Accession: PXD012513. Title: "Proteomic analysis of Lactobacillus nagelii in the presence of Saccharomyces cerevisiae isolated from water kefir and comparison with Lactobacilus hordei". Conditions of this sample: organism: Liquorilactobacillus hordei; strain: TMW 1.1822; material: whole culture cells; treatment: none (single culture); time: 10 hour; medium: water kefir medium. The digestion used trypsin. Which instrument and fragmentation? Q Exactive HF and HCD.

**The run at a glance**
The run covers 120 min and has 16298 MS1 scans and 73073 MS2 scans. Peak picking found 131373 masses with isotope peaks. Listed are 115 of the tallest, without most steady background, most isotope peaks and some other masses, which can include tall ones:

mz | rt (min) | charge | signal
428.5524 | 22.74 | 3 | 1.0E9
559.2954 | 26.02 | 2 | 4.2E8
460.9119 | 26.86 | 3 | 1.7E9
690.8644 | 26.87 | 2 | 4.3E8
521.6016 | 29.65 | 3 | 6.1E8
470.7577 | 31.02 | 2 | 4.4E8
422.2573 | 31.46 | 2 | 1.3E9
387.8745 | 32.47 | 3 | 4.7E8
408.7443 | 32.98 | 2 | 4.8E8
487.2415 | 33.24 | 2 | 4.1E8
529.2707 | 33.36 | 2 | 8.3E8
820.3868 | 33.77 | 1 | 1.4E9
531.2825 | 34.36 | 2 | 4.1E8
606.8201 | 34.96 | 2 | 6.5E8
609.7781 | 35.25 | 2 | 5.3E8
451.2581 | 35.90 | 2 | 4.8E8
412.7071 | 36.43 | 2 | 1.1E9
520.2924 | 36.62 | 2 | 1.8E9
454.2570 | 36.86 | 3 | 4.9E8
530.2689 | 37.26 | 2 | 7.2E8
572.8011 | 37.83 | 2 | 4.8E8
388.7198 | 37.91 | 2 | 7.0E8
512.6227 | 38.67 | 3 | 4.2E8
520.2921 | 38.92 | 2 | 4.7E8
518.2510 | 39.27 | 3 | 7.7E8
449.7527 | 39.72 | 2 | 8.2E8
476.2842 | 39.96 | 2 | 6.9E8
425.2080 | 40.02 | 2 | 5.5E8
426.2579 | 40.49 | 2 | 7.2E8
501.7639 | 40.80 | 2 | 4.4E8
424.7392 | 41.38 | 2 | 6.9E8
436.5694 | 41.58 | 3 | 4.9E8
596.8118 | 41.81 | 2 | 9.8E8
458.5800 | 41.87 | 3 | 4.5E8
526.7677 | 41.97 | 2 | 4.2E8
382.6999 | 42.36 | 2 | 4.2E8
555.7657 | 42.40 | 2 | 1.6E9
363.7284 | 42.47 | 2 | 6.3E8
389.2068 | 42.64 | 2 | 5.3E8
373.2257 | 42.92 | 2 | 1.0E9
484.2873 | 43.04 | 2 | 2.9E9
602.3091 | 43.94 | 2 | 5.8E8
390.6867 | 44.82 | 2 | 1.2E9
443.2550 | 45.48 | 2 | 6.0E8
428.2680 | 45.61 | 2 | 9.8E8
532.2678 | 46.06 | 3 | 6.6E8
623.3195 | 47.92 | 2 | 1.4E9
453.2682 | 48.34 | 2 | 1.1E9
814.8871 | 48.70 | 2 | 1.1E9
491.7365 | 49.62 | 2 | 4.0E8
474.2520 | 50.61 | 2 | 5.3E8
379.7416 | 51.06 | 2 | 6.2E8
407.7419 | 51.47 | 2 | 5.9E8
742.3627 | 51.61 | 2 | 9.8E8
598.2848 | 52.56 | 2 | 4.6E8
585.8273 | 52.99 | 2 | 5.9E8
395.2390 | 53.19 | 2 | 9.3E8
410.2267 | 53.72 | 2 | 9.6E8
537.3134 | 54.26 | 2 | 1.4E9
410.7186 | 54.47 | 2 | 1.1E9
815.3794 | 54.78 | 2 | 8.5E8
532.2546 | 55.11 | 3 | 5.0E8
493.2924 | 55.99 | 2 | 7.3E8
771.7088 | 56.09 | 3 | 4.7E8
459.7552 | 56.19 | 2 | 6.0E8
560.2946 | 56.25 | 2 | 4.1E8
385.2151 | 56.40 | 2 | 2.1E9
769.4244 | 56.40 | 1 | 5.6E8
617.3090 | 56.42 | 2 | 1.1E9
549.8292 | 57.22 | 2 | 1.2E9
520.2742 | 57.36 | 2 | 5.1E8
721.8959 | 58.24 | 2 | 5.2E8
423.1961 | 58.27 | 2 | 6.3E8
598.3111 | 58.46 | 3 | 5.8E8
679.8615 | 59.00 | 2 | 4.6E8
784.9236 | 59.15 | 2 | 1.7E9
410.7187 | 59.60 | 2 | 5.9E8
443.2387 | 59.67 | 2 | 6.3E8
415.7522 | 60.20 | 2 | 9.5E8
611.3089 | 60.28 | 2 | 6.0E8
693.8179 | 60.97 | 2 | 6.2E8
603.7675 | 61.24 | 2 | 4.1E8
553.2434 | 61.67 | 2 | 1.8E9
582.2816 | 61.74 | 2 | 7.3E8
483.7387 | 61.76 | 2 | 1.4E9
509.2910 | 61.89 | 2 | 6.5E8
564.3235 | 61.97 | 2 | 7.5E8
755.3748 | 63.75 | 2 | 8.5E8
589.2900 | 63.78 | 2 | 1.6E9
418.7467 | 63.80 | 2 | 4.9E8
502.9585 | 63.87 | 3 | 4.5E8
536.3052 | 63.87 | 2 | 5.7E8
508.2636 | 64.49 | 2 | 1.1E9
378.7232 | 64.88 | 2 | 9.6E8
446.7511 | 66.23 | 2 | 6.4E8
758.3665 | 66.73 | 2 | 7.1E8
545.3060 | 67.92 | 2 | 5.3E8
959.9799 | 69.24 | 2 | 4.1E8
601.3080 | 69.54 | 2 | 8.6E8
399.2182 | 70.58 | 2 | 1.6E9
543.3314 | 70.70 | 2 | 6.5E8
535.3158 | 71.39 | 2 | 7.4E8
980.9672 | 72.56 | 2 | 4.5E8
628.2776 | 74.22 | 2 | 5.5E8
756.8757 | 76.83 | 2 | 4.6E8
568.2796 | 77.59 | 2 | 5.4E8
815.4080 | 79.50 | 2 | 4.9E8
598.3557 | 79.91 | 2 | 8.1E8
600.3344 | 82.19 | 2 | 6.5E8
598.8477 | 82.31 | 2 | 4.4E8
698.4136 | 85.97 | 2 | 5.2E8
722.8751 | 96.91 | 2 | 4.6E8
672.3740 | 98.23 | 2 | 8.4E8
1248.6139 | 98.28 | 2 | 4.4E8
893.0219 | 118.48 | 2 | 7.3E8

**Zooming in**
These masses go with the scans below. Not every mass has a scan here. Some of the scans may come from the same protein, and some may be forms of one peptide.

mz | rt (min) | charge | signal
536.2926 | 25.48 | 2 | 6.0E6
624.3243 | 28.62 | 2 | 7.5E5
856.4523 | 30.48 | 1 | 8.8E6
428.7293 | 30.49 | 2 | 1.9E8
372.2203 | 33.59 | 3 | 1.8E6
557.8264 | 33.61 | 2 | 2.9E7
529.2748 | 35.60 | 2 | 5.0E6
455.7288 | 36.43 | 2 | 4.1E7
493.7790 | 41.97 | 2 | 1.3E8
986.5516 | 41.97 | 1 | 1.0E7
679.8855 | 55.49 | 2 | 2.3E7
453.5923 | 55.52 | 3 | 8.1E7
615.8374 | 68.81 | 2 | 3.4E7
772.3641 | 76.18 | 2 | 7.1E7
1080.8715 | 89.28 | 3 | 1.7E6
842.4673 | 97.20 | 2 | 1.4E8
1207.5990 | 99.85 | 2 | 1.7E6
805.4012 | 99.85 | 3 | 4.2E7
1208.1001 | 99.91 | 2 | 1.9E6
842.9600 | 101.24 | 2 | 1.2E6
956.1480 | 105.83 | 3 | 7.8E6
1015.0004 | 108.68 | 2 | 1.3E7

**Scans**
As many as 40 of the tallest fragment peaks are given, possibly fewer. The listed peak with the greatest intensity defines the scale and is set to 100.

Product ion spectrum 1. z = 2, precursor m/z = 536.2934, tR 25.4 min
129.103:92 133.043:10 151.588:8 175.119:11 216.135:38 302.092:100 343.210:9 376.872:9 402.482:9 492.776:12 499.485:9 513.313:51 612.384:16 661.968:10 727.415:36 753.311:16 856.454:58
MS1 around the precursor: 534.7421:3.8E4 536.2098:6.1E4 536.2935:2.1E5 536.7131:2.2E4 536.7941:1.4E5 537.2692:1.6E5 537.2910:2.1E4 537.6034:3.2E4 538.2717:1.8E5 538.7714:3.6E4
Top hit: SKEDVVAPAR (secure, 99%)
From: Large ribosomal subunit protein uL10 (rplJ, A0A3Q8CLE1, Liquorilactobacillus hordei)
Annotation:
129.103 92 ?
133.043 10 ?
151.588 8 ?
175.119 11 y1
216.135 38 b2
302.092 100 ?
343.210 9 y3
376.872 9 ?
402.482 9 ?
492.776 12 y9++
499.485 9 ?
513.313 51 y5
612.384 16 y6
661.968 10 ?
727.415 36 y7
753.311 16 ?
856.454 58 y8

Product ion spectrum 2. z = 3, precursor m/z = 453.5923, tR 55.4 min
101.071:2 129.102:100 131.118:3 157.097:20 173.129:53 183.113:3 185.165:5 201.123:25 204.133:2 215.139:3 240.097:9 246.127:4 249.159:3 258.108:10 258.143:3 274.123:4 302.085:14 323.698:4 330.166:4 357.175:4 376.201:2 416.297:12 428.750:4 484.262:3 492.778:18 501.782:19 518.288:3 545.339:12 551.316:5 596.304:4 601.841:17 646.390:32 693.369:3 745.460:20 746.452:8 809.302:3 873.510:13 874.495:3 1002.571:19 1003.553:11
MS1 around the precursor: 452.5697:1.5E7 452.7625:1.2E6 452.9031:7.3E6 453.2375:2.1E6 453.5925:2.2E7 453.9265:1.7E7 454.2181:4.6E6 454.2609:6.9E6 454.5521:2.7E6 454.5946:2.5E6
Top hit: GVTVEQVTELRK (secure, 99%)
From: Large ribosomal subunit protein uL10 (rplJ, A0A3Q8CLE1, Liquorilactobacillus hordei)
Annotation:
101.071 2 immonium Q
129.102 100 a2
131.118 3 ?
157.097 20 b2
173.129 53 VT-CO internal
183.113 3 VT-H2O internal
185.165 5 ?
201.123 25 VT internal
204.133 2 ?
215.139 3 ?
240.097 9 EQ-H2O internal
246.127 4 ?
249.159 3 ?
258.108 10 EQ internal
258.143 3 b3
274.123 4 ?
302.085 14 ?
323.698 4 y5++
330.166 4 TVE internal
357.175 4 VEQ internal
376.201 2 ?
416.297 12 y3
428.750 4 y7-NH3++
484.262 3 ?
492.778 18 y8-H2O++
501.782 19 y8++
518.288 3 ?
545.339 12 y4
551.316 5 y9++
596.304 4 b6-H2O
601.841 17 y10++
646.390 32 y5
693.369 3 ?
745.460 20 y6
746.452 8 ?
809.302 3 ?
873.510 13 y7
874.495 3 ?
1002.571 19 ?
1003.553 11 ?

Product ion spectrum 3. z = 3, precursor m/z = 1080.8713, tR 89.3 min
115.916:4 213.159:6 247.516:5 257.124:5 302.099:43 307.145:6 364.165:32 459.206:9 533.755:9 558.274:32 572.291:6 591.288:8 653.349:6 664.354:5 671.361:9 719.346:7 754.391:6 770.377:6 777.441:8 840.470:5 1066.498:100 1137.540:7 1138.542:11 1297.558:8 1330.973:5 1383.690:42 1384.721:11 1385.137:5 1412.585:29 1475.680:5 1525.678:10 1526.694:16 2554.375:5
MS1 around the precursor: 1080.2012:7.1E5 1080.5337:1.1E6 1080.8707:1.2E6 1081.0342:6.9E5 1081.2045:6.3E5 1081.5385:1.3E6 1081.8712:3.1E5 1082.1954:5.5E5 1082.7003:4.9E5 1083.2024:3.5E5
Top hit: unknown

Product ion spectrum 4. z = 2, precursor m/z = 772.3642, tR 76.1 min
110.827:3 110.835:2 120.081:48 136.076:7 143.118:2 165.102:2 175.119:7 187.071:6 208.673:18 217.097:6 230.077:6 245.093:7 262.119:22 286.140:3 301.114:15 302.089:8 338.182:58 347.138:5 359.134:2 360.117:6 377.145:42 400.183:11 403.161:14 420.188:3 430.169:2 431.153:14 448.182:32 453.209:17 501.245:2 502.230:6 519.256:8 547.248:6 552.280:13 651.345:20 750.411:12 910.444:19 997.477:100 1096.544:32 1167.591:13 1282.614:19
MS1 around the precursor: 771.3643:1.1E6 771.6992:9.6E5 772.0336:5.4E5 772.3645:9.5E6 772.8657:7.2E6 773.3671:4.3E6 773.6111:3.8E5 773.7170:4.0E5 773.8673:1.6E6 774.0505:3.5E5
Top hit: FNDAVSC[+57.0215]VVVDYR (secure, 99%)
From: Large ribosomal subunit protein uL10 (rplJ, A0A3Q8CLE1, Liquorilactobacillus hordei)
Annotation:
110.827 3 ?
110.835 2 ?
120.081 48 immonium F
136.076 7 immonium Y
143.118 2 ?
165.102 2 ?
175.119 7 y1
187.071 6 DA internal
208.673 18 ?
217.097 6 ?
230.077 6 ND internal
245.093 7 b2-NH3
262.119 22 b2
286.140 3 DAV internal
301.114 15 NDA internal
302.089 8 ?
338.182 58 y2
347.138 5 VSC[+57.0215] internal
359.134 2 b3-H2O
360.117 6 b3-NH3
377.145 42 b3
400.183 11 NDAV internal
403.161 14 ?
420.188 3 a4
430.169 2 b4-H2O
431.153 14 b4-NH3
448.182 32 b4
453.209 17 y3
501.245 2 ?
502.230 6 ?
519.256 8 a5
547.248 6 b5
552.280 13 y4
651.345 20 y5
750.411 12 y6
910.444 19 y7
997.477 100 y8
1096.544 32 y9
1167.591 13 y10
1282.614 19 y11

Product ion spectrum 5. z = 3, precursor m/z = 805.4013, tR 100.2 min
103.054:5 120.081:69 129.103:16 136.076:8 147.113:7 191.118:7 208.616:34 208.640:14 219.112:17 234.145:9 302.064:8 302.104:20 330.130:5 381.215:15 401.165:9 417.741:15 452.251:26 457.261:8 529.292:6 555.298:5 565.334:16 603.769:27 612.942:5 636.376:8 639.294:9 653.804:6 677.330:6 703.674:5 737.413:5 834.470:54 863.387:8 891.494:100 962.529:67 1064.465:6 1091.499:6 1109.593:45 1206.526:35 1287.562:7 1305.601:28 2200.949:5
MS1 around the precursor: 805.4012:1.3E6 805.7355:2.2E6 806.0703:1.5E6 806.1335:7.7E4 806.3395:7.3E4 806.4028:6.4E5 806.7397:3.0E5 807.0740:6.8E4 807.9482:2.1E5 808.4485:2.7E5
Top hit: AADKAGYEGLDDVFAGPTAIAFSK (secure, 99%)
From: Large ribosomal subunit protein uL10 (rplJ, A0A3Q8CLE1, Liquorilactobacillus hordei)
Annotation:
103.054 5 ?
120.081 69 immonium F
129.103 16 y1-H2O
136.076 8 immonium Y
147.113 7 y1
191.118 7 FA-CO internal
208.616 34 ?
208.640 14 ?
219.112 17 FA internal
234.145 9 y2
302.064 8 ?
302.104 20 ?
330.130 5 DDV internal
381.215 15 y3
401.165 9 GLDD internal
417.741 15 y8++
452.251 26 y4
457.261 8 ?
529.292 6 ?
555.298 5 y11++
565.334 16 y5
603.769 27 b12++
612.942 5 ?
636.376 8 y6
639.294 9 ?
653.804 6 ?
677.330 6 b7
703.674 5 ?
737.413 5 y7
834.470 54 y8
863.387 8 b9
891.494 100 y9
962.529 67 y10
1064.465 6 ?
1091.499 6 b11
1109.593 45 y11
1206.526 35 b12
1287.562 7 ?
1305.601 28 b13
2200.949 5 ?

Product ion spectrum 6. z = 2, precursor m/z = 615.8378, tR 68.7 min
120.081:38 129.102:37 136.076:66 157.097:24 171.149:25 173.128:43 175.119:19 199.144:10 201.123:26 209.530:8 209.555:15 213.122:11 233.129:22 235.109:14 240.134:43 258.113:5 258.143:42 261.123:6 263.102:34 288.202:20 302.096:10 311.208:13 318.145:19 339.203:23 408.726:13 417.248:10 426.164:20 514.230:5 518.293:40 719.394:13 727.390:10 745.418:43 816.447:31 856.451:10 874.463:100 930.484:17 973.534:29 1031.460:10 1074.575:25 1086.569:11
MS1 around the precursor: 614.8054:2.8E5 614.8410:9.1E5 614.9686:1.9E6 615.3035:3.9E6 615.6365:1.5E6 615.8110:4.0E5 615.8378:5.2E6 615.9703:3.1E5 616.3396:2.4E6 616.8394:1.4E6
Relative to scan 2, the neutral mass is about 128.09 Da lighter. Shared peaks include scan 2's b2 and b3. Shifted by that mass: that scan's y3 to 288.202 (y2 here), y4 to 417.248 (y3 here), y5 to 518.293 (y4 here), y7 to 745.418 (y6 here).
Top hit: GVTVEQVTELR (secure, 99%)
From: Large ribosomal subunit protein uL10 (rplJ, A0A3Q8CLE1, Liquorilactobacillus hordei)
Annotation:
120.081 38 ?
129.102 37 a2
136.076 66 ?
157.097 24 b2
171.149 25 ?
173.128 43 VT-CO internal
175.119 19 y1
199.144 10 ?
201.123 26 VT internal
209.530 8 ?
209.555 15 ?
213.122 11 ?
233.129 22 ?
235.109 14 ?
240.134 43 b3-H2O
258.113 5 ?
258.143 42 b3
261.123 6 ?
263.102 34 ?
288.202 20 y2
302.096 10 ?
311.208 13 ?
318.145 19 ?
339.203 23 b4-H2O
408.726 13 ?
417.248 10 y3
426.164 20 ?
514.230 5 ?
518.293 40 y4
719.394 13 ?
727.390 10 ?
745.418 43 y6
816.447 31 ?
856.451 10 y7-H2O
874.463 100 y7
930.484 17 ?
973.534 29 y8
1031.460 10 ?
1074.575 25 y9
1086.569 11 ?

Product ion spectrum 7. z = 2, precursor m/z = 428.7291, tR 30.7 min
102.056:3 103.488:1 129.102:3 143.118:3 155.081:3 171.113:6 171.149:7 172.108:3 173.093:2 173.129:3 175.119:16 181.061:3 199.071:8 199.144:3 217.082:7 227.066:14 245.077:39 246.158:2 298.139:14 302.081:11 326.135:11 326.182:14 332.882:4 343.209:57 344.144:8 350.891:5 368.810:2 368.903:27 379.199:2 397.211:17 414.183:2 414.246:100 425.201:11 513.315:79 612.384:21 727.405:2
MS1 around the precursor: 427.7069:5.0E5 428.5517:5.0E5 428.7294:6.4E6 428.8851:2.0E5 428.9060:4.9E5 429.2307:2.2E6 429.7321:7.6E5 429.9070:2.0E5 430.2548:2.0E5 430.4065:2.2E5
Relative to scan 1, this peptide measures about 215.13 Da lighter. The peaks in common include that scan's y1, y3, y5, y6 and y7.
Top hit: EDVVAPAR (secure, 99%)
From: Large ribosomal subunit protein uL10 (rplJ, A0A3Q8CLE1, Liquorilactobacillus hordei)
Annotation:
102.056 3 a1
103.488 1 ?
129.102 3 ?
143.118 3 VA-CO internal
155.081 3 ?
171.113 6 VA internal
171.149 7 VV-CO internal
172.108 3 ?
173.093 2 ?
173.129 3 ?
175.119 16 y1
181.061 3 ?
199.071 8 ?
199.144 3 VV internal
217.082 7 a2
227.066 14 b2-H2O
245.077 39 b2
246.158 2 y2
298.139 14 ?
302.081 11 ?
326.135 11 b3-H2O
326.182 14 y3-NH3
332.882 4 ?
343.209 57 y3
344.144 8 b3
350.891 5 ?
368.810 2 ?
368.903 27 ?
379.199 2 ?
397.211 17 ?
414.183 2 ?
414.246 100 y4
425.201 11 b4-H2O
513.315 79 y5
612.384 21 y6
727.405 2 y7

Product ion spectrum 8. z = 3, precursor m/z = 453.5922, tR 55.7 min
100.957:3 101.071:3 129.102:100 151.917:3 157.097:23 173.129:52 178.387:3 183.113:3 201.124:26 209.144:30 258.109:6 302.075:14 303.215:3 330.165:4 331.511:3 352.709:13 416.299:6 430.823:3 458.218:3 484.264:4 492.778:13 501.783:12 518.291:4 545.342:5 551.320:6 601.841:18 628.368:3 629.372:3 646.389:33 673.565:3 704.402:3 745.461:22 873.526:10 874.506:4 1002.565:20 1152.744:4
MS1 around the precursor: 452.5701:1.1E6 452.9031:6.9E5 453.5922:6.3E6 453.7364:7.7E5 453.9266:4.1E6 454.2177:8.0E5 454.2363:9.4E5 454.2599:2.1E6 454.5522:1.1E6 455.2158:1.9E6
The same precursor as scan 2 and at about the same time. Recurring here: scan 2's y3, y4, y5, y6, y7, y8++, y9++ and y10++.
Top hit: GVTVEQVTELRK (secure, 99%)
From: Large ribosomal subunit protein uL10 (rplJ, A0A3Q8CLE1, Liquorilactobacillus hordei)
Annotation:
100.957 3 ?
101.071 3 immonium Q
129.102 100 a2
151.917 3 ?
157.097 23 b2
173.129 52 VT-CO internal
178.387 3 ?
183.113 3 VT-H2O internal
201.124 26 VT internal
209.144 30 ?
258.109 6 EQ internal
302.075 14 ?
303.215 3 y2
330.165 4 TVE internal
331.511 3 ?
352.709 13 ?
416.299 6 y3
430.823 3 ?
458.218 3 ?
484.264 4 ?
492.778 13 y8-H2O++
501.783 12 y8++
518.291 4 ?
545.342 5 y4
551.320 6 y9++
601.841 18 y10++
628.368 3 ?
629.372 3 y5-NH3
646.389 33 y5
673.565 3 ?
704.402 3 ?
745.461 22 y6
873.526 10 y7
874.506 4 ?
1002.565 20 y8
1152.744 4 ?

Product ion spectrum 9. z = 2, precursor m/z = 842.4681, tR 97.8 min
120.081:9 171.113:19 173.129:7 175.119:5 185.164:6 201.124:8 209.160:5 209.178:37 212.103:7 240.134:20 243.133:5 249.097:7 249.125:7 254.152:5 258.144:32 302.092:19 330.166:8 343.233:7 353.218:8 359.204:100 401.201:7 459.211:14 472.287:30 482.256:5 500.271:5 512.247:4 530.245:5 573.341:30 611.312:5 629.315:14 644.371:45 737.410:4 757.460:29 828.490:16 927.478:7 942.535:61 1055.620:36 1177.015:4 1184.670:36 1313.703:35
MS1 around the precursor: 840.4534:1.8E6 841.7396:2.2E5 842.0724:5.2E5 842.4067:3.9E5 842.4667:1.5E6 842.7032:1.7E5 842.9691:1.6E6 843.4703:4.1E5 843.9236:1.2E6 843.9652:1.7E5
Top hit: VASLEEINALATLPSR (secure, 99%)
From: Large ribosomal subunit protein uL10 (rplJ, A0A3Q8CLE1, Liquorilactobacillus hordei)
Annotation:
120.081 9 ?
171.113 19 b2
173.129 7 SL-CO internal
175.119 5 y1
185.164 6 ?
201.124 8 SL internal
209.160 5 ?
209.178 37 ?
212.103 7 ?
240.134 20 b3-H2O
243.133 5 LE internal
249.097 7 ?
249.125 7 ?
254.152 5 ?
258.144 32 b3
302.092 19 ?
330.166 8 SLE internal
343.233 7 ?
353.218 8 b4-H2O
359.204 100 y3
401.201 7 ASLE internal
459.211 14 SLEE internal
472.287 30 y4
482.256 5 b5-H2O
500.271 5 b5
512.247 4 ?
530.245 5 ?
573.341 30 y5
611.312 5 ?
629.315 14 b6
644.371 45 y6
737.410 4 ?
757.460 29 y7
828.490 16 y8
927.478 7 b9
942.535 61 y9
1055.620 36 y10
1177.015 4 ?
1184.670 36 y11
1313.703 35 y12

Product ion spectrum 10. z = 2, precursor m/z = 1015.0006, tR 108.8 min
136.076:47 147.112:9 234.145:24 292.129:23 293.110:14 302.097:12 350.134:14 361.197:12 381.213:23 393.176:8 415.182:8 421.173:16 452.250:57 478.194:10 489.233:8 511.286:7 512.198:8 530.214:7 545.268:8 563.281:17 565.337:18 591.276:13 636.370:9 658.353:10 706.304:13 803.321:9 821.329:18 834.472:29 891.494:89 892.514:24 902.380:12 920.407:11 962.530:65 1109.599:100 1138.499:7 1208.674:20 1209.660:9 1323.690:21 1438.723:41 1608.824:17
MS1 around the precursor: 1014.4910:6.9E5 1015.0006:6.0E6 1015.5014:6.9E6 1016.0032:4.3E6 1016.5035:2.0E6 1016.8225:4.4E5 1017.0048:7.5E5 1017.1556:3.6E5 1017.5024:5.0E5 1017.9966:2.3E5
Against scan 5, the neutral mass is about 385.20 Da lighter. Shared peaks include that scan's y3, y4, y5, y6, y8, y9, y10 and y11. Moved by the same mass: scan 5's b7 to 292.129 (b3 here), b9 to 478.194 (b5 here), b11 to 706.304 (b7 here), b12 to 821.329 (b8 here), b13 to 920.407 (b9 here).
Top hit: AGYEGLDDVFAGPTAIAFSK (secure, 99%)
From: Large ribosomal subunit protein uL10 (rplJ, A0A3Q8CLE1, Liquorilactobacillus hordei)
Annotation:
136.076 47 immonium Y
147.112 9 y1
234.145 24 y2
292.129 23 b3
293.110 14 YE internal
302.097 12 ?
350.134 14 GYE internal
361.197 12 ?
381.213 23 y3
393.176 8 a4
415.182 8 EGLD internal
421.173 16 b4
452.250 57 y4
478.194 10 b5
489.233 8 ?
511.286 7 ?
512.198 8 ?
530.214 7 ?
545.268 8 ?
563.281 17 a6
565.337 18 y5
591.276 13 b6
636.370 9 y6
658.353 10 ?
706.304 13 b7
803.321 9 b8-H2O
821.329 18 b8
834.472 29 y8
891.494 89 y9
892.514 24 ?
902.380 12 b9-H2O
920.407 11 b9
962.530 65 y10
1109.599 100 y11
1138.499 7 b11
1208.674 20 y12
1209.660 9 ?
1323.690 21 y13
1438.723 41 y14
1608.824 17 y16

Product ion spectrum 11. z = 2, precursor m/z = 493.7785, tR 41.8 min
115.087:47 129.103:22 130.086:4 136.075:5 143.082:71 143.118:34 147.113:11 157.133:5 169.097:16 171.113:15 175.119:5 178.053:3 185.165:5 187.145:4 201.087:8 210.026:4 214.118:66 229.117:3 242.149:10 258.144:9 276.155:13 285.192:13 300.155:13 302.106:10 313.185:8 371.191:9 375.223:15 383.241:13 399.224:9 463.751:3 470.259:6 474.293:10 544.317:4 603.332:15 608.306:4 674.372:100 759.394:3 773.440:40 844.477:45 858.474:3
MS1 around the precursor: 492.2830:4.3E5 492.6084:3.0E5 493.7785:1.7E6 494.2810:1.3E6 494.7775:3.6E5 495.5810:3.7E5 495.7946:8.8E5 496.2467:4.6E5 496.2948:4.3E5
Top hit: AAAVAEVVEK (secure, 99%)
From: Large ribosomal subunit protein uL10 (rplJ, A0A3Q8CLE1, Liquorilactobacillus hordei)
Annotation:
115.087 47 a2
129.103 22 y1-H2O
130.086 4 y1-NH3
136.075 5 ?
143.082 71 b2
143.118 34 AV-CO internal
147.113 11 y1
157.133 5 ?
169.097 16 ?
171.113 15 AV internal
175.119 5 ?
178.053 3 ?
185.165 5 ?
187.145 4 ?
201.087 8 AE internal
210.026 4 ?
214.118 66 b3
229.117 3 EV internal
242.149 10 AAV internal
258.144 9 y2-H2O
276.155 13 y2
285.192 13 a4
300.155 13 VAE internal
302.106 10 ?
313.185 8 b4
371.191 9 AVAE internal
375.223 15 y3
383.241 13 ?
399.224 9 VAEV internal
463.751 3 ?
470.259 6 ?
474.293 10 y4
544.317 4 ?
603.332 15 y5
608.306 4 ?
674.372 100 y6
759.394 3 ?
773.440 40 y7
844.477 45 y8
858.474 3 ?

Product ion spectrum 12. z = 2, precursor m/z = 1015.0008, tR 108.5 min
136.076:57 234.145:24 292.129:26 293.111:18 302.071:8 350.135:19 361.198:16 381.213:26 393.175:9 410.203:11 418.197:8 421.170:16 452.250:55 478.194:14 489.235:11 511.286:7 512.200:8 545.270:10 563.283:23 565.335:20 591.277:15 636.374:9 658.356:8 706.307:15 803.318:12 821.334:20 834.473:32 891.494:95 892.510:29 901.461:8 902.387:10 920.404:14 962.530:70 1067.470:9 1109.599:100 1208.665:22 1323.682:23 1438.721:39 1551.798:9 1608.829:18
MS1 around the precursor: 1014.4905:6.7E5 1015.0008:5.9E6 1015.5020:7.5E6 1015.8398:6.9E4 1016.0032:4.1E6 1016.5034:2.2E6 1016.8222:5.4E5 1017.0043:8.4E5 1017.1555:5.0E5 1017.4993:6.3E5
Same precursor as scan 10 and at about the same time. Shared peaks include that scan's y8, y9, y10, y11, y12, y13, y14 and y16.
Top hit: AGYEGLDDVFAGPTAIAFSK (secure, 99%)
From: Large ribosomal subunit protein uL10 (rplJ, A0A3Q8CLE1, Liquorilactobacillus hordei)
Annotation:
136.076 57 immonium Y
234.145 24 y2
292.129 26 b3
293.111 18 YE internal
302.071 8 ?
350.135 19 GYE internal
361.198 16 ?
381.213 26 y3
393.175 9 a4
410.203 11 ?
418.197 8 ?
421.170 16 b4
452.250 55 y4
478.194 14 b5
489.235 11 ?
511.286 7 ?
512.200 8 ?
545.270 10 ?
563.283 23 a6
565.335 20 y5
591.277 15 b6
636.374 9 y6
658.356 8 ?
706.307 15 b7
803.318 12 b8-H2O
821.334 20 b8
834.473 32 y8
891.494 95 y9
892.510 29 ?
901.461 8 ?
902.387 10 b9-H2O
920.404 14 b9
962.530 70 y10
1067.470 9 b10
1109.599 100 y11
1208.665 22 y12
1323.682 23 y13
1438.721 39 y14
1551.798 9 y15
1608.829 18 y16

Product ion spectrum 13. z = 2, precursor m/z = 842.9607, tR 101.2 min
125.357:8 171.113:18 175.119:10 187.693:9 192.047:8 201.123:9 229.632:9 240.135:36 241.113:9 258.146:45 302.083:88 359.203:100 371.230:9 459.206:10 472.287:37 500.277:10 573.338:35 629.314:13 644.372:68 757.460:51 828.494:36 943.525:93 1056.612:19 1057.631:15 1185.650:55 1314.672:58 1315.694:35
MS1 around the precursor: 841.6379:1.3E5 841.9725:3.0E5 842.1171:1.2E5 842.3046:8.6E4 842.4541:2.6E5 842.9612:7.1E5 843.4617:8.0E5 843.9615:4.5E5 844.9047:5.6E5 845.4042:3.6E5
Against scan 9, the neutral mass is about 0.99 Da heavier. The peaks in common include that scan's b6, y1, y3, y4, y5, y6, y7 and y8. Moved by the same mass: that scan's y9 to 943.525, y10 to 1056.612, y11 to 1185.650.
Top hit: VASLEEIN[+0.9840]ALATLPSR (secure, 99%)
From: Large ribosomal subunit protein uL10 (rplJ, A0A3Q8CLE1, Liquorilactobacillus hordei)
Annotation:
125.357 8 ?
171.113 18 b2
175.119 10 y1
187.693 9 ?
192.047 8 ?
201.123 9 SL internal
229.632 9 ?
240.135 36 b3-H2O
241.113 9 ?
258.146 45 b3
302.083 88 ?
359.203 100 y3
371.230 9 b4
459.206 10 SLEE internal
472.287 37 y4
500.277 10 b5
573.338 35 y5
629.314 13 b6
644.372 68 y6
757.460 51 y7
828.494 36 y8
943.525 93 y9
1056.612 19 y10
1057.631 15 ?
1185.650 55 y11
1314.672 58 ?
1315.694 35 ?

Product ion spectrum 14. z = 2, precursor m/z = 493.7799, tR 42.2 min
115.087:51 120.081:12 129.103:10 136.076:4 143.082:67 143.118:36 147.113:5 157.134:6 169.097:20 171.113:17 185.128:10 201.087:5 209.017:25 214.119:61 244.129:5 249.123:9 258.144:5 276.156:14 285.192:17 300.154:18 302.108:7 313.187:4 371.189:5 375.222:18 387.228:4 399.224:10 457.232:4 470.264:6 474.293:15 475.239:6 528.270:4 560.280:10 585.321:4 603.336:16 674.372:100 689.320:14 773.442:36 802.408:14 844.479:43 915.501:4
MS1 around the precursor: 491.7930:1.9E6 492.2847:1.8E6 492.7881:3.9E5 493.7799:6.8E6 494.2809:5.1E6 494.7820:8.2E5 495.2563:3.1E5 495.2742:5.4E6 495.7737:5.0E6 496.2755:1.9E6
The same precursor as scan 11 and at about the same time. The peaks in common include scan 11's y1, y2, y3, y4, y5, y6, y7 and y8.
Top hit: AAAVAEVVEK (secure, 99%)
From: Large ribosomal subunit protein uL10 (rplJ, A0A3Q8CLE1, Liquorilactobacillus hordei)
Annotation:
115.087 51 a2
120.081 12 ?
129.103 10 y1-H2O
136.076 4 ?
143.082 67 b2
143.118 36 AV-CO internal
147.113 5 y1
157.134 6 ?
169.097 20 ?
171.113 17 AV internal
185.128 10 ?
201.087 5 AE internal
209.017 25 ?
214.119 61 b3
244.129 5 ?
249.123 9 ?
258.144 5 y2-H2O
276.156 14 y2
285.192 17 a4
300.154 18 VAE internal
302.108 7 ?
313.187 4 b4
371.189 5 ?
375.222 18 y3
387.228 4 y7++
399.224 10 VAEV internal
457.232 4 EVVE internal
470.264 6 ?
474.293 15 y4
475.239 6 ?
528.270 4 ?
560.280 10 ?
585.321 4 y5-H2O
603.336 16 y5
674.372 100 y6
689.320 14 ?
773.442 36 y7
802.408 14 ?
844.479 43 y8
915.501 4 ?

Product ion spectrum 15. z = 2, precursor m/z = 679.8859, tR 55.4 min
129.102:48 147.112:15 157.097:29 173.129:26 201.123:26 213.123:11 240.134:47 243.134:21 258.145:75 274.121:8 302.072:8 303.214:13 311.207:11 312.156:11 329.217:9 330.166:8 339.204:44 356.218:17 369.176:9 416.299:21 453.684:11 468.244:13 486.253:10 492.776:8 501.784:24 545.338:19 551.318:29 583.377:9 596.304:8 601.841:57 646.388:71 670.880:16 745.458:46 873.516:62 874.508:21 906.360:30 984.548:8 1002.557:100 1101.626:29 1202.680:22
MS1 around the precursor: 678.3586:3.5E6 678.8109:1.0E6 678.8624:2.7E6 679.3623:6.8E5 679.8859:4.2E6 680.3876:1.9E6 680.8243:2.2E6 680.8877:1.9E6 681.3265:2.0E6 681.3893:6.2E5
Same neutral mass as scan 2, at another charge and at about the same time. The peaks in common include scan 2's y3, y4, y5, y6, y7, y8++, y9++ and y10++.
Top hit: GVTVEQVTELRK (secure, 99%)
From: Large ribosomal subunit protein uL10 (rplJ, A0A3Q8CLE1, Liquorilactobacillus hordei)
Annotation:
129.102 48 a2
147.112 15 y1
157.097 29 b2
173.129 26 VT-CO internal
201.123 26 VT internal
213.123 11 ?
240.134 47 b3-H2O
243.134 21 EL internal
258.145 75 b3
274.121 8 ?
302.072 8 ?
303.214 13 y2
311.207 11 ?
312.156 11 TVE-H2O internal
329.217 9 ?
330.166 8 TVE internal
339.204 44 b4-H2O
356.218 17 ?
369.176 9 ?
416.299 21 y3
453.684 11 ?
468.244 13 b5-H2O
486.253 10 b5
492.776 8 y8-H2O++
501.784 24 y8++
545.338 19 y4
551.318 29 y9++
583.377 9 ?
596.304 8 b6-H2O
601.841 57 y10++
646.388 71 y5
670.880 16 parent-H2O++
745.458 46 y6
873.516 62 y7
874.508 21 ?
906.360 30 ?
984.548 8 y8-H2O
1002.557 100 y8
1101.626 29 y9
1202.680 22 y10

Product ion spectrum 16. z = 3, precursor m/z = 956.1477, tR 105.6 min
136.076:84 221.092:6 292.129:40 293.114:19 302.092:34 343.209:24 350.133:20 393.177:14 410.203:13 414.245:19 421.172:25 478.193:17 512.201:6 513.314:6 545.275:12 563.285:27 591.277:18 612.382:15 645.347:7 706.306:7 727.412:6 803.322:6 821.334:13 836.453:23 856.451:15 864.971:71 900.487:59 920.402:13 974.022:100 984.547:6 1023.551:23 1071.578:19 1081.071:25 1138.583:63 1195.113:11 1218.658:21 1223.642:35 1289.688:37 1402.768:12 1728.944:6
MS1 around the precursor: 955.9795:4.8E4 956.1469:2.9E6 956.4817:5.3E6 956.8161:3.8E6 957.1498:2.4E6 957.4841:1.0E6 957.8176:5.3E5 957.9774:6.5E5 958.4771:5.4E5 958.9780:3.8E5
Against scan 12, this peptide measures about 837.43 Da heavier. Recurring here: that scan's b3, b4, b5, b6, b7, b8 and b9. Shifted by that mass: scan 12's y2 to 1071.578 (y10 here), y3 to 1218.658 (y11 here), y4 to 1289.688 (y12 here), y5 to 1402.768 (y13 here), y9 to 1728.944 (y17 here).
Top hit: AGYEGLDDVFAGPTAIAFSKEDVVAPAR (secure, 99%)
From: Large ribosomal subunit protein uL10 (rplJ, A0A3Q8CLE1, Liquorilactobacillus hordei)
Annotation:
136.076 84 immonium Y
221.092 6 GY internal
292.129 40 b3
293.114 19 YE internal
302.092 34 ?
343.209 24 y3
350.133 20 GYE internal
393.177 14 a4
410.203 13 ?
414.245 19 y4
421.172 25 b4
478.193 17 b5
512.201 6 ?
513.314 6 y5
545.275 12 ?
563.285 27 a6
591.277 18 b6
612.382 15 y6
645.347 7 y12++
706.306 7 b7
727.412 6 y7
803.322 6 b8-H2O
821.334 13 b8
836.453 23 y16++
856.451 15 y8
864.971 71 y17++
900.487 59 y18++
920.402 13 b9
974.022 100 y19++
984.547 6 y9
1023.551 23 y20++
1071.578 19 y10
1081.071 25 y21++
1138.583 63 y22++
1195.113 11 y23++
1218.658 21 y11
1223.642 35 y24++
1289.688 37 y12
1402.768 12 y13
1728.944 6 y17

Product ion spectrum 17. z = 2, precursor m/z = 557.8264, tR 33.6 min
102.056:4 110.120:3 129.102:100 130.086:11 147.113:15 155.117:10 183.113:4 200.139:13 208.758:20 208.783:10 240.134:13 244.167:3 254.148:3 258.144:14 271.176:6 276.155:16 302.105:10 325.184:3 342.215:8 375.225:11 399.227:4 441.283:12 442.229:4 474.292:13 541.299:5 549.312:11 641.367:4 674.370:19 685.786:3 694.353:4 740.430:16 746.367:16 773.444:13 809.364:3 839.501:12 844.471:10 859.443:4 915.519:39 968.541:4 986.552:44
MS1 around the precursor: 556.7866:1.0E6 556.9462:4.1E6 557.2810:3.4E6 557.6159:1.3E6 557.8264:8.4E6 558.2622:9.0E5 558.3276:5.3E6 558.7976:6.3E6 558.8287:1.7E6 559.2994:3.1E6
Against scan 14, the neutral mass is about 128.09 Da heavier. Recurring here: scan 14's y1, y2, y3, y4, y6, y7 and y8. Shifted by that mass: scan 14's b2 to 271.176 (b3 here), b3 to 342.215 (b4 here), b4 to 441.283 (b5 here).
Top hit: KAAAVAEVVEK (secure, 99%)
From: Large ribosomal subunit protein uL10 (rplJ, A0A3Q8CLE1, Liquorilactobacillus hordei)
Annotation:
102.056 4 immonium E
110.120 3 ?
129.102 100 y1-H2O
130.086 11 y1-NH3
147.113 15 y1
155.117 10 ?
183.113 4 b2-NH3
200.139 13 b2
208.758 20 ?
208.783 10 ?
240.134 13 ?
244.167 3 ?
254.148 3 b3-NH3
258.144 14 y2-H2O
271.176 6 b3
276.155 16 y2
302.105 10 ?
325.184 3 b4-NH3
342.215 8 b4
375.225 11 y3
399.227 4 VAEV internal
441.283 12 b5
442.229 4 ?
474.292 13 y4
541.299 5 ?
549.312 11 parent-NH3++
641.367 4 b7
674.370 19 y6
685.786 3 ?
694.353 4 ?
740.430 16 b8
746.367 16 ?
773.444 13 y7
809.364 3 ?
839.501 12 b9
844.471 10 y8
859.443 4 ?
915.519 39 y9
968.541 4 b10
986.552 44 y10

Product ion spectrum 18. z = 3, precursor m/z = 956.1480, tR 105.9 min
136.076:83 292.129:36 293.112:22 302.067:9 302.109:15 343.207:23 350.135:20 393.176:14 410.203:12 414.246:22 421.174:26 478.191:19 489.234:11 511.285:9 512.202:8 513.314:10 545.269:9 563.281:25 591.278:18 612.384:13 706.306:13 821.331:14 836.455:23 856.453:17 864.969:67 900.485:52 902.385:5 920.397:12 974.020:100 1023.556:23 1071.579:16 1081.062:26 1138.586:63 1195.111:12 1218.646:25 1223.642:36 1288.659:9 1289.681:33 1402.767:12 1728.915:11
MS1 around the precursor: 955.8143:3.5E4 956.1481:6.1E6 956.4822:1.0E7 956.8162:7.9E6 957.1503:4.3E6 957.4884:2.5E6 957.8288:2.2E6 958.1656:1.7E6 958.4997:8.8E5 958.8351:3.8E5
The same precursor as scan 16 and at about the same time. The peaks in common include scan 16's y17++, y18++, y19++, y20++, y21++, y22++, y23++ and y24++.
Top hit: AGYEGLDDVFAGPTAIAFSKEDVVAPAR (secure, 99%)
From: Large ribosomal subunit protein uL10 (rplJ, A0A3Q8CLE1, Liquorilactobacillus hordei)
Annotation:
136.076 83 immonium Y
292.129 36 b3
293.112 22 YE internal
302.067 9 ?
302.109 15 ?
343.207 23 y3
350.135 20 GYE internal
393.176 14 a4
410.203 12 ?
414.246 22 y4
421.174 26 b4
478.191 19 b5
489.234 11 ?
511.285 9 ?
512.202 8 ?
513.314 10 y5
545.269 9 ?
563.281 25 a6
591.278 18 b6
612.384 13 y6
706.306 13 b7
821.331 14 b8
836.455 23 y16++
856.453 17 y8
864.969 67 y17++
900.485 52 y18++
902.385 5 b9-H2O
920.397 12 b9
974.020 100 y19++
1023.556 23 y20++
1071.579 16 y10
1081.062 26 y21++
1138.586 63 y22++
1195.111 12 y23++
1218.646 25 y11
1223.642 36 y24++
1288.659 9 ?
1289.681 33 y12
1402.767 12 y13
1728.915 11 y17

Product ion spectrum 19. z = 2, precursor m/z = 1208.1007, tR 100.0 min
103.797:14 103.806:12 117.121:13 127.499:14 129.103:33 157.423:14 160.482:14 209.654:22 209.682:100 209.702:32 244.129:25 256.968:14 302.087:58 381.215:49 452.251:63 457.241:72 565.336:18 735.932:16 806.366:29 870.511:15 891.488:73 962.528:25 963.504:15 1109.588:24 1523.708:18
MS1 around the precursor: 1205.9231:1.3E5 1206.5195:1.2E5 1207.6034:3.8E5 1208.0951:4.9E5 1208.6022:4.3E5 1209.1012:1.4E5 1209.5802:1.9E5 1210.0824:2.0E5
Top hit: AADKAGYEGLDDVFAGPTAIAFSK selected as M+1 (probable, 90%)
From: Large ribosomal subunit protein uL10 (rplJ, A0A3Q8CLE1, Liquorilactobacillus hordei)
Annotation:
103.797 14 ?
103.806 12 ?
117.121 13 ?
127.499 14 ?
129.103 33 y1-H2O
157.423 14 ?
160.482 14 ?
209.654 22 ?
209.682 100 ?
209.702 32 ?
244.129 25 DK internal
256.968 14 ?
302.087 58 ?
381.215 49 y3
452.251 63 y4
457.241 72 b5
565.336 18 y5
735.932 16 ?
806.366 29 b8
870.511 15 ?
891.488 73 y9
962.528 25 y10
963.504 15 ?
1109.588 24 y11
1523.708 18 b15

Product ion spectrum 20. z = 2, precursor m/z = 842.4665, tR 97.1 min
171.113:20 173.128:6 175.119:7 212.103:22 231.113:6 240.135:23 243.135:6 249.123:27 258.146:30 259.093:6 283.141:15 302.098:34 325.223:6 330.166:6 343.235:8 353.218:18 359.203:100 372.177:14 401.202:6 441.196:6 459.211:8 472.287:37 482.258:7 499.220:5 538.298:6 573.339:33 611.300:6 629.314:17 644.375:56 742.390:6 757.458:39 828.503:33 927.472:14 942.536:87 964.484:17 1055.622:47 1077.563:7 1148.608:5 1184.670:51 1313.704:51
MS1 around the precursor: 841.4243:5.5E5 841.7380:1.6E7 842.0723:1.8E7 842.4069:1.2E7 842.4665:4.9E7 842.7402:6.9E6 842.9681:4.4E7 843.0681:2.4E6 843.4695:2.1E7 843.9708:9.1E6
Same precursor as scan 9. Recurring here: scan 9's y5, y6, y7, y8, y9, y10, y11 and y12.
Top hit: VASLEEINALATLPSR (secure, 99%)
From: Large ribosomal subunit protein uL10 (rplJ, A0A3Q8CLE1, Liquorilactobacillus hordei)
Annotation:
171.113 20 b2
173.128 6 ?
175.119 7 y1
212.103 22 ?
231.113 6 ?
240.135 23 b3-H2O
243.135 6 LE internal
249.123 27 ?
258.146 30 b3
259.093 6 EE internal
283.141 15 ?
302.098 34 ?
325.223 6 ?
330.166 6 SLE internal
343.235 8 ?
353.218 18 b4-H2O
359.203 100 y3
372.177 14 LEE internal
401.202 6 ASLE internal
441.196 6 ?
459.211 8 SLEE internal
472.287 37 y4
482.258 7 b5-H2O
499.220 5 ?
538.298 6 ?
573.339 33 y5
611.300 6 b6-H2O
629.314 17 b6
644.375 56 y6
742.390 6 b7
757.458 39 y7
828.503 33 y8
927.472 14 b9
942.536 87 y9
964.484 17 ?
1055.622 47 y10
1077.563 7 ?
1148.608 5 ?
1184.670 51 y11
1313.704 51 y12
Further peaks fit a co-eluting peptide: EFPNATDTQIEEALSTTHSLYR [z=3] - y4 538.298, y8 964.484, y9 1077.563, y10 1148.608

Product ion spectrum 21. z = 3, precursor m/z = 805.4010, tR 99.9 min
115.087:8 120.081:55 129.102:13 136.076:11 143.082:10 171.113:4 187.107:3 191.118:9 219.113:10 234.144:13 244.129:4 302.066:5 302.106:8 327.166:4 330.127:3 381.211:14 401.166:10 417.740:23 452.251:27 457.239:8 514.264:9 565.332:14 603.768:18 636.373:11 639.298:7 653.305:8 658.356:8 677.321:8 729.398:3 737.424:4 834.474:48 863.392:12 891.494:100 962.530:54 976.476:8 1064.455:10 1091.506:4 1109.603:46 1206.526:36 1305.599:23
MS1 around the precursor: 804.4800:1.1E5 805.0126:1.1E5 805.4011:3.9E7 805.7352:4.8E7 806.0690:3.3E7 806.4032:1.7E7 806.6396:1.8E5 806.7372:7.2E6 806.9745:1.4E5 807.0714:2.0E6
Same precursor as scan 5 and at about the same time. The peaks in common include that scan's y5, y6, y7, y8, y8++, y9, y10 and y11.
Top hit: AADKAGYEGLDDVFAGPTAIAFSK (secure, 99%)
From: Large ribosomal subunit protein uL10 (rplJ, A0A3Q8CLE1, Liquorilactobacillus hordei)
Annotation:
115.087 8 a2
120.081 55 immonium F
129.102 13 y1-H2O
136.076 11 immonium Y
143.082 10 b2
171.113 4 GL internal
187.107 3 ?
191.118 9 FA-CO internal
219.113 10 FA internal
234.144 13 y2
244.129 4 DK internal
302.066 5 ?
302.106 8 ?
327.166 4 AGPT internal
330.127 3 ?
381.211 14 y3
401.166 10 GLDD internal
417.740 23 y8++
452.251 27 y4
457.239 8 b5
514.264 9 b6
565.332 14 y5
603.768 18 b12++
636.373 11 y6
639.298 7 ?
653.305 8 b13++
658.356 8 ?
677.321 8 b7
729.398 3 ?
737.424 4 y7
834.474 48 y8
863.392 12 b9
891.494 100 y9
962.530 54 y10
976.476 8 b10
1064.455 10 ?
1091.506 4 b11
1109.603 46 y11
1206.526 36 b12
1305.599 23 b13

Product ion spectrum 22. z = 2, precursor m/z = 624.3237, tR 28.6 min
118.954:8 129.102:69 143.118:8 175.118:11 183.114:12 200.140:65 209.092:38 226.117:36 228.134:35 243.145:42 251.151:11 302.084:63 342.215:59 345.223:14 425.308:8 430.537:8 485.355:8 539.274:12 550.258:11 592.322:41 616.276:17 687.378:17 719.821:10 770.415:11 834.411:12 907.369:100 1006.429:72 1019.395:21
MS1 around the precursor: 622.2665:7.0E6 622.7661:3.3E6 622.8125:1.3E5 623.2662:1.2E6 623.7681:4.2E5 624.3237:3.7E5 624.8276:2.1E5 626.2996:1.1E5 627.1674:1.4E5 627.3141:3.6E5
Top hit: no reliable match

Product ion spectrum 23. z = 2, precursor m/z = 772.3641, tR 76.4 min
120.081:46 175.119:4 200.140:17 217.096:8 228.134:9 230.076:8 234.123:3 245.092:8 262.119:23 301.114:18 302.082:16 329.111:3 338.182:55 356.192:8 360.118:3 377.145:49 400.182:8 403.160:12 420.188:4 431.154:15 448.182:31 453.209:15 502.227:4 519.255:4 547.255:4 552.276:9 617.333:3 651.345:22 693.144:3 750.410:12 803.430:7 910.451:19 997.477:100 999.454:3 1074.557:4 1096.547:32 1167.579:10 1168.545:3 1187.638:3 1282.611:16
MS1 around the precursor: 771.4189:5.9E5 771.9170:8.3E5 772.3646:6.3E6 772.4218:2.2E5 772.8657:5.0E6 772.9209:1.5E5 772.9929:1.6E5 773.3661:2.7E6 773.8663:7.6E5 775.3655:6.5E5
The same precursor as scan 4 and at about the same time. The peaks in common include that scan's y4, y5, y6, y7, y8, y9, y10 and y11.
Top hit: FNDAVSC[+57.0215]VVVDYR (secure, 99%)
From: Large ribosomal subunit protein uL10 (rplJ, A0A3Q8CLE1, Liquorilactobacillus hordei)
Annotation:
120.081 46 immonium F
175.119 4 y1
200.140 17 ?
217.096 8 ?
228.134 9 ?
230.076 8 ND internal
234.123 3 a2
245.092 8 b2-NH3
262.119 23 b2
301.114 18 NDA internal
302.082 16 ?
329.111 3 ?
338.182 55 y2
356.192 8 ?
360.118 3 b3-NH3
377.145 49 b3
400.182 8 NDAV internal
403.160 12 ?
420.188 4 a4
431.154 15 b4-NH3
448.182 31 b4
453.209 15 y3
502.227 4 ?
519.255 4 a5
547.255 4 b5
552.276 9 y4
617.333 3 ?
651.345 22 y5
693.144 3 ?
750.410 12 y6
803.430 7 ?
910.451 19 y7
997.477 100 y8
999.454 3 ?
1074.557 4 ?
1096.547 32 y9
1167.579 10 y10
1168.545 3 ?
1187.638 3 ?
1282.611 16 y11

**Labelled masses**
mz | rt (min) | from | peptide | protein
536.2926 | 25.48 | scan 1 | SKEDVVAPAR | rplJ
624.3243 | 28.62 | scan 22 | unassigned | -
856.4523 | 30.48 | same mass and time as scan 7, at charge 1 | EDVVAPAR | rplJ
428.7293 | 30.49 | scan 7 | EDVVAPAR | rplJ
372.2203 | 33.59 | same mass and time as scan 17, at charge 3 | KAAAVAEVVEK | rplJ
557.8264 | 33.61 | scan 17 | KAAAVAEVVEK | rplJ
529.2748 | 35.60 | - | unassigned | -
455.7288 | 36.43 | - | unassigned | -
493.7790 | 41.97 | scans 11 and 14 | AAAVAEVVEK | rplJ
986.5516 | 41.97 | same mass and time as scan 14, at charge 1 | AAAVAEVVEK | rplJ
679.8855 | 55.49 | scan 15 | GVTVEQVTELRK | rplJ
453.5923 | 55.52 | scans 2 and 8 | GVTVEQVTELRK | rplJ
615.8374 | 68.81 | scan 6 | GVTVEQVTELR | rplJ
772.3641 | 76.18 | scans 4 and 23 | FNDAVSC[+57.0215]VVVDYR | rplJ
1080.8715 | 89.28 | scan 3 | unassigned | -
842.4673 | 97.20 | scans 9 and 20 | VASLEEINALATLPSR | rplJ
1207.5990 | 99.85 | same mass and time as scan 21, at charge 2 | AADKAGYEGLDDVFAGPTAIAFSK | rplJ
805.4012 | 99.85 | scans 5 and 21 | AADKAGYEGLDDVFAGPTAIAFSK | rplJ
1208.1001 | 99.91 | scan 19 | AADKAGYEGLDDVFAGPTAIAFSK selected as M+1 | rplJ
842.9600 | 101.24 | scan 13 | VASLEEIN[+0.9840]ALATLPSR | rplJ
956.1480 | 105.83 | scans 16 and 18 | AGYEGLDDVFAGPTAIAFSKEDVVAPAR | rplJ
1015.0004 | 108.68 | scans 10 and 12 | AGYEGLDDVFAGPTAIAFSK | rplJ

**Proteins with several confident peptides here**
- Scans 1, 2, 4, 5, 6, 7, 8, 9, 10, 11, 12, 13, 14, 15, 16, 17, 18, 19, 20, 21 and 23: 11 peptides of Large ribosomal subunit protein uL10 (rplJ, A0A3Q8CLE1, Liquorilactobacillus hordei). These scans cover residues 9-44, 64-95 and 118-133 of its 167 residues.